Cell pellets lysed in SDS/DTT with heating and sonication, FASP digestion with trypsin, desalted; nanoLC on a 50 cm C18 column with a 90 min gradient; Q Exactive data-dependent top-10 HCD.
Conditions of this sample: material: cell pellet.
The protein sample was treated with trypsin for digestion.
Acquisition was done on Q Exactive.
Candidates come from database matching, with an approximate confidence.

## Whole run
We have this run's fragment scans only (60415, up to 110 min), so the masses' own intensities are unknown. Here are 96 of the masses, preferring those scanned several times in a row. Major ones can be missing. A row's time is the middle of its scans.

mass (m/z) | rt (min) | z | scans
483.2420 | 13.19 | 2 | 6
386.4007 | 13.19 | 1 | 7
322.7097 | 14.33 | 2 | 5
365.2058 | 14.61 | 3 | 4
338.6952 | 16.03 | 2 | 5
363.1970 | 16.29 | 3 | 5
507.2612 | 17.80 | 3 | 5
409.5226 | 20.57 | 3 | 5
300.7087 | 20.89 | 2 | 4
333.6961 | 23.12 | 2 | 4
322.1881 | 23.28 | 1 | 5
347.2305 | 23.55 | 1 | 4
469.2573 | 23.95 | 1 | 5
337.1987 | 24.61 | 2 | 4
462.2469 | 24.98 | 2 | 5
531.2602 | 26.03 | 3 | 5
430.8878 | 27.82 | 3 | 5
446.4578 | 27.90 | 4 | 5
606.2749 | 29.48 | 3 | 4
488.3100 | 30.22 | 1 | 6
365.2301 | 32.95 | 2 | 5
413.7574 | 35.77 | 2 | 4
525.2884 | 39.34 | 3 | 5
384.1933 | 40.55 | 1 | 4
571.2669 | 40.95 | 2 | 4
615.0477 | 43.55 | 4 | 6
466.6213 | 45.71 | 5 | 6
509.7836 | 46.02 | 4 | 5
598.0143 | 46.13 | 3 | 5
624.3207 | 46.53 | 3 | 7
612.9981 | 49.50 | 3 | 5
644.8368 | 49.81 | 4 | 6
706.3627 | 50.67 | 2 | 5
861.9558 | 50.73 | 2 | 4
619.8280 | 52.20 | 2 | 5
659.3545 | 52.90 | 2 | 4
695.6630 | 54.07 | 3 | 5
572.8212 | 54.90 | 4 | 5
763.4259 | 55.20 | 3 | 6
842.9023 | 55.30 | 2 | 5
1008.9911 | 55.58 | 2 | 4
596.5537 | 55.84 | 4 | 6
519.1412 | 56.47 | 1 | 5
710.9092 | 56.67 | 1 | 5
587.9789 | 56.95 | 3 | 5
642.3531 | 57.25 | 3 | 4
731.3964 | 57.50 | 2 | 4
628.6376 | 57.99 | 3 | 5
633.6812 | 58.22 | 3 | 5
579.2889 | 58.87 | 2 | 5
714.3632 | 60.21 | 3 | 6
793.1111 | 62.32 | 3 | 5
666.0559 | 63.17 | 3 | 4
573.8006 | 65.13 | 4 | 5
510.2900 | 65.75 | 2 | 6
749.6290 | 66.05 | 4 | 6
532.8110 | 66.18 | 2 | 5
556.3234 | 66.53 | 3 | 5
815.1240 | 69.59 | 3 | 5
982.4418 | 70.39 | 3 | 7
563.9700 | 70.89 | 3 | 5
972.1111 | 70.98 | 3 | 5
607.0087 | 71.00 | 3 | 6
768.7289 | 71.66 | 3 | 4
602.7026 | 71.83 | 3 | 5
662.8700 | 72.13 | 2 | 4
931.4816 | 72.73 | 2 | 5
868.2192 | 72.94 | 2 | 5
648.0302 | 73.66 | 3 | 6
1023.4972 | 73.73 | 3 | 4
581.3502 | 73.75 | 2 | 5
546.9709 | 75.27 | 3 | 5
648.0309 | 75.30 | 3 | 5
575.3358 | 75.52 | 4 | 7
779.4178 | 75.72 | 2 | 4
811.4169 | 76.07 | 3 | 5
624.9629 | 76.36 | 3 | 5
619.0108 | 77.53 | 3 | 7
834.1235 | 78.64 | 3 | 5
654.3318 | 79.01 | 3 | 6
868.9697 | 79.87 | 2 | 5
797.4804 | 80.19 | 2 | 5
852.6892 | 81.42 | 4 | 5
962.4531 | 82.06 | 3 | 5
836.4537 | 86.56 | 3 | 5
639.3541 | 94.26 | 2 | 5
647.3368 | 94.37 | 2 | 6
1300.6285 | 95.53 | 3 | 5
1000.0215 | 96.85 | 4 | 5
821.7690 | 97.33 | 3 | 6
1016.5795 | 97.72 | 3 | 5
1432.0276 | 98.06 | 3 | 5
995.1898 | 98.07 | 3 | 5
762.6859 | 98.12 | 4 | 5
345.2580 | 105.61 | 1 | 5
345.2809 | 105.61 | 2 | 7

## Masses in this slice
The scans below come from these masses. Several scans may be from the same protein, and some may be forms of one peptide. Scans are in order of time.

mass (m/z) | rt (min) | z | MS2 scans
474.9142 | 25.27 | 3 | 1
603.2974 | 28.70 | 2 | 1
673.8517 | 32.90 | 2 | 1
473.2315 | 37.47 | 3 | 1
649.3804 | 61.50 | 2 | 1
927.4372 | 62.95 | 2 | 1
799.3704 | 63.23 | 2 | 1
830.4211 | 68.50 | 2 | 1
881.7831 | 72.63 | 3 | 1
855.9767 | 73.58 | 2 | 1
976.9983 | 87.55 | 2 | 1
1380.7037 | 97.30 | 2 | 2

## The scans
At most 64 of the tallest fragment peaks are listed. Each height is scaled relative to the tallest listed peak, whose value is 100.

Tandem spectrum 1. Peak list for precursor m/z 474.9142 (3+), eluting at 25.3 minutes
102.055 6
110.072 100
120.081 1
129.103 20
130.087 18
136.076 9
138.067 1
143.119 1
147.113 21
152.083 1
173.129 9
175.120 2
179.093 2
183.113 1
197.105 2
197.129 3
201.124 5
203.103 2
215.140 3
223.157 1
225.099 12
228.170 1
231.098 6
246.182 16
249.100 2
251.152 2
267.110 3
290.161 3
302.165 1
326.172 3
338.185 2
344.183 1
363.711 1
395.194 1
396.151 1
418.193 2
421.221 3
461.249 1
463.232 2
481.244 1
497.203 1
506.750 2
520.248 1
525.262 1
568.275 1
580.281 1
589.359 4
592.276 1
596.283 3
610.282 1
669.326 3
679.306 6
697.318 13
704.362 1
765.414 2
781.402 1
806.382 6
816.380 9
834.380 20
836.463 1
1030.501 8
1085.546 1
Peak assignments: 147.113 y1; 246.182 y2; 589.359 y5; 363.711 y6++; 1085.546 y9; 225.099 b2; 338.185 b3; 568.275 b5; 697.318 b6; 834.380 b7; 129.103 y1-H2O; 130.087 y1-NH3; 228.170 y2-H2O; 421.221 b4-H2O; 679.306 b6-H2O; 1030.501 b9-H2O; 580.281 b10-H2O++; 197.105 a2; 669.326 a6; 806.382 a7; 173.129 int(SL-CO); 183.113 int(SL-H2O); 197.129 int(LT-H2O); 201.124 int(SL); 203.103 int(TE-CO); 215.140 int(LT); 223.157 int(HI-CO); 231.098 int(TE); 249.100 int(EH-H2O); 251.152 int(HI); 267.110 int(EH); 326.172 int(LTE-H2O); 344.183 int(LTE); 396.151 int(EEH); 481.244 int(EHIT); 497.203 int(TEEH); 102.055 Imm-E; 110.072 Imm-H
Peptide call: HSLTEEHITEVK [confident, 99%]
From: Pyrroline-5-carboxylate reductase (proC, A0AAF1DBA4, Treponema phagedenis)

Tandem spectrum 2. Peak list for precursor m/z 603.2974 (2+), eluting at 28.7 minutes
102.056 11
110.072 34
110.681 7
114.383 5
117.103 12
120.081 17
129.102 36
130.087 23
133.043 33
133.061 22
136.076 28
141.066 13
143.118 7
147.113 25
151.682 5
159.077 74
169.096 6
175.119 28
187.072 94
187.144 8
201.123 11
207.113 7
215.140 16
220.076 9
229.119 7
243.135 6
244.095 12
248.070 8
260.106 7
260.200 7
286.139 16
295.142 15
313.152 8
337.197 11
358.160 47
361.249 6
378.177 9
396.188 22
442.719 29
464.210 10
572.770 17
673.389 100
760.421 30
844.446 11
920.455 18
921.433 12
Peak assignments: 147.113 y1; 260.200 y2; 361.249 y3; 673.389 y7; 337.197 y7++; 760.421 y8; 920.455 y9; 187.072 b2; 286.139 b3; 129.102 y1-H2O; 130.087 y1-NH3; 159.077 a2; 187.144 int(TI-CO); 215.140 int(TI); 220.076 int(C[Carbamidomethyl]S-CO); 248.070 int(C[Carbamidomethyl]S); 260.106 int(VC[Carbamidomethyl]); 313.152 int(PGGT); 133.043 Imm-C(cam)
Peptide call: DAVC[Carbamidomethyl]SPGGTTIK [confident, 99%]
From: Pyrroline-5-carboxylate reductase (proC, A0AAF1DBA4, Treponema phagedenis)

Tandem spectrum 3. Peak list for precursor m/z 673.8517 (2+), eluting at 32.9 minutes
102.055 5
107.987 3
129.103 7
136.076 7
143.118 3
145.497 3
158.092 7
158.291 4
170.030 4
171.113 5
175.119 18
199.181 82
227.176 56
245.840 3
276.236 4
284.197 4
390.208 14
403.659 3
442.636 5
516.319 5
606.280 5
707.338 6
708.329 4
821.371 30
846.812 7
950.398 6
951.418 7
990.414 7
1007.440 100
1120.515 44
Peak assignments: 175.119 y1; 390.208 y3; 606.280 y5; 707.338 y6; 821.371 y7; 950.398 y8; 1007.440 y9; 1120.515 y10; 227.176 b2; 158.092 y1-NH3; 990.414 y9-NH3; 199.181 a2; 143.118 int(IG-CO); 171.113 int(IG); 284.197 int(LIG); 102.055 Imm-E
Peptide call: ILIGENTSETNR [confident, 99%]
From: Extracellular solute-binding protein (FUT82_08740, A0AAE6ITN7, Treponema phagedenis)

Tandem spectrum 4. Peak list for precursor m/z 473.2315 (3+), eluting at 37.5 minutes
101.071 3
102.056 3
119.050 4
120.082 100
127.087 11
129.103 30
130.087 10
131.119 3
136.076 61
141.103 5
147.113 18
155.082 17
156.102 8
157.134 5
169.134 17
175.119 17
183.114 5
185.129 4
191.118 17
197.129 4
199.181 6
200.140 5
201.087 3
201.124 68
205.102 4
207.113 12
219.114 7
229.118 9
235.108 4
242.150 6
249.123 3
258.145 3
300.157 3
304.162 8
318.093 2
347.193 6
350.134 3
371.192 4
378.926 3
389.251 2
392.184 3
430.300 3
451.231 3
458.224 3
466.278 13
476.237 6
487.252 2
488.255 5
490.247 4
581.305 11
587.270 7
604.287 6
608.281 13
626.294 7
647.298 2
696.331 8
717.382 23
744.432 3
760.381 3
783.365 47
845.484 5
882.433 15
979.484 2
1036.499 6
Peak assignments: 175.119 y1; 466.278 y3; 581.305 y4; 696.331 y5; 783.365 y6; 392.184 y6++; 882.433 y7; 979.484 y8; 490.247 y8++; 1036.499 y9; 219.114 b2; 191.118 a2; 127.087 int(GP-CO); 155.082 int(GP); 169.134 int(PV-CO); 197.129 int(PV); 207.113 int(AY-CO); 235.108 int(AY); 318.093 int(SDD); 120.082 Imm-F; 136.076 Imm-Y
Peptide call: FAYGPVSDDYKR [confident, 99%]
From: Extracellular solute-binding protein (FUT82_08740, A0AAE6ITN7, Treponema phagedenis)

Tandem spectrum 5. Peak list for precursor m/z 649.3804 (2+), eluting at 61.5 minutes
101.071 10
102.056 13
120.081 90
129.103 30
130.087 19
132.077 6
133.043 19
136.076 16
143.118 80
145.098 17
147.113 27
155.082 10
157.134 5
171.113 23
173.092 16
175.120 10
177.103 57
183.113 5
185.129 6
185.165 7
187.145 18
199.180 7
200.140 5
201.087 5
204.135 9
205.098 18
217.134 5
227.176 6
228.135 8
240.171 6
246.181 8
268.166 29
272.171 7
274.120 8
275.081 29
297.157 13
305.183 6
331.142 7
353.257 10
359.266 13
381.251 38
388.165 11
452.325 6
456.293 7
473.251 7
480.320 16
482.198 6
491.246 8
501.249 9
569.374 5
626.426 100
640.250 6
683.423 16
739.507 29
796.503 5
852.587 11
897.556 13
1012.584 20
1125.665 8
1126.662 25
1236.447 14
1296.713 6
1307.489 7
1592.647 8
Peak assignments: 175.120 y1; 272.171 y2; 456.293 y4; 569.374 y5; 683.423 y6; 796.503 y7; 897.556 y8; 1012.584 y9; 1125.665 y10; 173.092 b2; 155.082 b2-H2O; 268.166 b3-H2O; 145.098 a2
Peptide call: TALDTLNLALPR [confident, 99%]
From: NlpC/P60 family protein (FUT82_05435, A0A0B7GUJ5, Treponema phagedenis)
Likely also present: AVGGC[Carbamidomethyl]LLPGILVK (2+), giving 147.113 y1; 171.113 b2; 228.135 b3; 246.181 y2; 359.266 y3; 626.426 y6; 739.507 y7; 1126.662 y11

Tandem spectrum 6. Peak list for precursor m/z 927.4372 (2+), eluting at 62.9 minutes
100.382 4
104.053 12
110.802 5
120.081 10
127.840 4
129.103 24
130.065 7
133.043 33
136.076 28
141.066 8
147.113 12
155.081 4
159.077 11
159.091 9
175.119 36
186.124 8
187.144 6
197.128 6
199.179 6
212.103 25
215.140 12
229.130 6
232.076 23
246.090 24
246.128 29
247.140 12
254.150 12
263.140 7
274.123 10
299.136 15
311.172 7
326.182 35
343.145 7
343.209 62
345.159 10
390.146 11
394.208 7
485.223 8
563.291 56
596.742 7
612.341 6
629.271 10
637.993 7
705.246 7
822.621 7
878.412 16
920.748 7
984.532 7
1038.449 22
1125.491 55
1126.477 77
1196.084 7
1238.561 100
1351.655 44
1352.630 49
Peak assignments: 175.119 y1; 343.209 y3; 563.291 y5; 878.412 y7; 1038.449 y8; 1125.491 y9; 1238.561 y10; 1351.655 y11; 159.077 b2; 390.146 b4; 229.130 y2-NH3; 326.182 y3-NH3; 141.066 b2-H2O; 212.103 b3-H2O; 485.223 b5-H2O; 232.076 int(AC[Carbamidomethyl]); 246.128 int(C[Carbamidomethyl]I-CO); 274.123 int(C[Carbamidomethyl]I); 345.159 int(AC[Carbamidomethyl]I); 133.043 Imm-C(cam); 136.076 Imm-Y; 159.091 Imm-W
Peptide call: GTAC[Carbamidomethyl]IILSC[Carbamidomethyl]WEGYPAR [confident, 99%]
From: Extracellular solute-binding protein (FUT82_08740, A0AAE6ITN7, Treponema phagedenis)

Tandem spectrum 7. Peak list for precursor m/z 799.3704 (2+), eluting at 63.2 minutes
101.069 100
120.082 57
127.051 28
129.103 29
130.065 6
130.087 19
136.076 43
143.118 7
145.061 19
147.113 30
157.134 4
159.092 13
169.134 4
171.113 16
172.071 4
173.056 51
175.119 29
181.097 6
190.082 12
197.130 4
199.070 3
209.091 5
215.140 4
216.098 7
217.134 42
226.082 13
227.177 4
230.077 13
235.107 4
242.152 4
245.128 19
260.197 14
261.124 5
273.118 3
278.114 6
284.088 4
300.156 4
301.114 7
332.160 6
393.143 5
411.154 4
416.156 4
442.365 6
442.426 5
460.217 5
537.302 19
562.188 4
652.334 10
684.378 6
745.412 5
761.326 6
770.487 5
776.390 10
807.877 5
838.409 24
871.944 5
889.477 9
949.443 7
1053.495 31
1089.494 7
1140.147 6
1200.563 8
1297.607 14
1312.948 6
Peak assignments: 147.113 y1; 260.197 y2; 537.302 y4; 652.334 y5; 838.409 y6; 1053.495 y8; 1200.563 y9; 1297.607 y10; 173.056 b2; 301.114 b3; 129.103 y1-H2O; 130.087 y1-NH3; 949.443 y7-NH3; 284.088 b3-NH3; 145.061 a2; 273.118 a3; 216.098 int(SQ); 217.134 int(PF-CO); 230.077 int(DN); 235.107 int(FS); 245.128 int(PF); 278.114 int(NY); 332.160 int(PFS); 393.143 int(DNY); 416.156 int(WDN); 460.217 int(QPFS); 761.326 int(PFSQWD); 120.082 Imm-F; 136.076 Imm-Y; 159.092 Imm-W
Peptide call: GDQPFSQWDNYLK [confident, 99%]
From: Extracellular solute-binding protein (FUT82_08740, A0AAE6ITN7, Treponema phagedenis)

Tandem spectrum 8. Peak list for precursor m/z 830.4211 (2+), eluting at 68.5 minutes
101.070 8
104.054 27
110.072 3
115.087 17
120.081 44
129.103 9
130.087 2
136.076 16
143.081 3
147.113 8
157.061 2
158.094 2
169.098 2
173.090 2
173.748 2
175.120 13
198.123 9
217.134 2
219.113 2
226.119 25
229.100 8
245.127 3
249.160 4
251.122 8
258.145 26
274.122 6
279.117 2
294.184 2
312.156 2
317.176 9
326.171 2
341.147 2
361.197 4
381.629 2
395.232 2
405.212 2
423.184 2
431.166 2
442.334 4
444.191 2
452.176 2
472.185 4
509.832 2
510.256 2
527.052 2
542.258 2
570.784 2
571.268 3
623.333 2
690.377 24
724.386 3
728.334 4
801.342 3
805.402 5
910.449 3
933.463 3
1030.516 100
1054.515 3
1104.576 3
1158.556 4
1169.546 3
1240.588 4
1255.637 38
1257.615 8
Peak assignments: 175.120 y1; 361.197 y2; 690.377 y5; 805.402 y6; 933.463 y7; 1030.516 y8; 1255.637 y10; 258.145 b3; 405.212 b4; 158.094 y1-NH3; 570.784 y9-H2O++; 198.123 int(PQ-CO); 217.134 int(FP-CO); 226.119 int(PQ); 245.127 int(FP); 341.147 int(PQD); 472.185 int(PQDM); 101.070 Imm-Q; 104.054 Imm-M; 120.081 Imm-F
Peptide call: SGIFPQPQDMVVWR [confident, 99%]
From: Extracellular solute-binding protein (FUT82_08740, A0AAE6ITN7, Treponema phagedenis)
Likely also present: AAMFADGSWTLDTFK (2+), giving 143.081 b2; 147.113 y1; 274.122 b3; 294.184 y2; 395.232 y3; 510.256 y4; 724.386 y6; 1054.515 y9; 1169.546 y10; 1240.588 y11

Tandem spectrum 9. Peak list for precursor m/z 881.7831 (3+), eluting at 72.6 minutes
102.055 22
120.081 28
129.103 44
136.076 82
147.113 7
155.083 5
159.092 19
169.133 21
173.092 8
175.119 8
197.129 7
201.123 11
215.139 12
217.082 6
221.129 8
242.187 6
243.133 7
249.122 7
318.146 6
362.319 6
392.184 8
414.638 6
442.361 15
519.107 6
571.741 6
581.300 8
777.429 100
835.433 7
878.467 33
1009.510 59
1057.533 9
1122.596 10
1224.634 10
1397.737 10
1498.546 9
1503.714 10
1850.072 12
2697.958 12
Peak assignments: 175.119 y1; 581.300 y5; 777.429 y7; 878.467 y8; 1009.510 y9; 1122.596 y10; 242.187 b2; 1057.533 b9; 169.133 b3-H2O++; 1503.714 b13-H2O; 173.092 int(AT); 197.129 int(PV); 201.123 int(LS); 215.139 int(TI); 217.082 int(SE); 221.129 int(TF-CO); 243.133 int(EL); 249.122 int(TF); 102.055 Imm-E; 120.081 Imm-F; 136.076 Imm-Y
Peptide call: IKLSEDELEEYATIMTPVSTFAR [probable, 90%]
From: Extracellular solute-binding protein (FUT82_08740, A0AAE6ITN7, Treponema phagedenis)

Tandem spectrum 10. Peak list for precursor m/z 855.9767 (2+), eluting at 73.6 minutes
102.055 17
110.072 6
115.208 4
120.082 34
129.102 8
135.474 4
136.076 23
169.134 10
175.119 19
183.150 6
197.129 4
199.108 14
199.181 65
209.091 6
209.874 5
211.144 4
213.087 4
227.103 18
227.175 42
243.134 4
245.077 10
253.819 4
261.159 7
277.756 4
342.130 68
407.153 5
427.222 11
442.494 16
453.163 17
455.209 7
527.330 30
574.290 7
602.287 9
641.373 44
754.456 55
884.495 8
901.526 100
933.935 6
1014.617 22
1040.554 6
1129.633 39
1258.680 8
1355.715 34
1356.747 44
Peak assignments: 175.119 y1; 527.330 y5; 641.373 y6; 754.456 y7; 901.526 y8; 1014.617 y9; 1129.633 y10; 1258.680 y11; 227.175 b2; 884.495 y8-NH3; 199.181 a2; 183.150 int(PI-CO); 199.108 int(EP-CO); 209.091 int(EP-H2O); 211.144 int(PI); 227.103 int(EP); 243.134 int(LE); 245.077 int(ED); 261.159 int(IF); 342.130 int(PED); 102.055 Imm-E; 120.082 Imm-F
Peptide call: ILEPEDIFLNPIAAR [confident, 99%]
From: NlpC/P60 family protein (FUT82_05435, A0A0B7GUJ5, Treponema phagedenis)

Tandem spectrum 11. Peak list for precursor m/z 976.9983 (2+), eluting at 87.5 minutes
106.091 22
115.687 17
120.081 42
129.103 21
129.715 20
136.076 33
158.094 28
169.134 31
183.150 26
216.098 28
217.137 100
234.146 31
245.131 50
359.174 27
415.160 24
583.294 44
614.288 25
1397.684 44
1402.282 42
Peak assignments: 234.146 y2; 583.294 y5; 245.131 b2; 359.174 b3; 129.103 y1-H2O; 217.137 a2; 120.081 Imm-F
Peptide call: IMNAGGDIADVLSIFAMSK [possible, 60%]
From: Extracellular solute-binding protein (FUT82_08740, A0AAE6ITN7, Treponema phagedenis), if the peptide is right

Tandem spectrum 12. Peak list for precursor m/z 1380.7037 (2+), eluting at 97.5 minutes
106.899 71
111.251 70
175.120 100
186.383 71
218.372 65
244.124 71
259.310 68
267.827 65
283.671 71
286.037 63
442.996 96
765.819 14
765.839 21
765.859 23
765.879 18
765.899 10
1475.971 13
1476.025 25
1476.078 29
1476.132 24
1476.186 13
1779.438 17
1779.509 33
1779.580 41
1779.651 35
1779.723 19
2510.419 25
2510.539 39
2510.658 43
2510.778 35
Peak assignments: -
Peptide call: unknown

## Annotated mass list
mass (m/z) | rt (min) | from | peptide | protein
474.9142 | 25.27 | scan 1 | HSLTEEHITEVK | proC
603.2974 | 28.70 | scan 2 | DAVC[Carbamidomethyl]SPGGTTIK | proC
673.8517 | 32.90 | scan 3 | ILIGENTSETNR | Extracellular solute-binding protein (A0AAE6ITN7)
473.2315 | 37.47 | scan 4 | FAYGPVSDDYKR | Extracellular solute-binding protein (A0AAE6ITN7)
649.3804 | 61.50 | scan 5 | TALDTLNLALPR | NlpC/P60 family protein (A0A0B7GUJ5)
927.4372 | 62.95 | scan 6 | GTAC[Carbamidomethyl]IILSC[Carbamidomethyl]WEGYPAR | Extracellular solute-binding protein (A0AAE6ITN7)
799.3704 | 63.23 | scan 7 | GDQPFSQWDNYLK | Extracellular solute-binding protein (A0AAE6ITN7)
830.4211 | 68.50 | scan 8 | SGIFPQPQDMVVWR | Extracellular solute-binding protein (A0AAE6ITN7)
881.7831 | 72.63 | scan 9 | IKLSEDELEEYATIMTPVSTFAR | Extracellular solute-binding protein (A0AAE6ITN7)
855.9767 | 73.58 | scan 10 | ILEPEDIFLNPIAAR | NlpC/P60 family protein (A0A0B7GUJ5)
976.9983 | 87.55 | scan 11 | IMNAGGDIADVLSIFAMSK (uncertain) | Extracellular solute-binding protein (A0AAE6ITN7), if the peptide is right
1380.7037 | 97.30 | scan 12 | not assigned | -

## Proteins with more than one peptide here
- Scans 1 and 2: 2 peptides of Pyrroline-5-carboxylate reductase (proC, A0AAF1DBA4, Treponema phagedenis). These scans cover residues 142-153 and 232-243 of its 269 residues.
- Scans 3, 4, 6, 7, 8 and 9: 6 peptides of Extracellular solute-binding protein (FUT82_08740, A0AAE6ITN7, Treponema phagedenis). These scans cover residues 266-277, 310-325, 415-426, 441-454, 496-518 and 527-539 of its 558 residues. Scan 11 may belong here too.
- Scans 5 and 10: 2 peptides of NlpC/P60 family protein (FUT82_05435, A0A0B7GUJ5, Treponema phagedenis). These scans cover residues 72-83 and 158-172 of its 172 residues.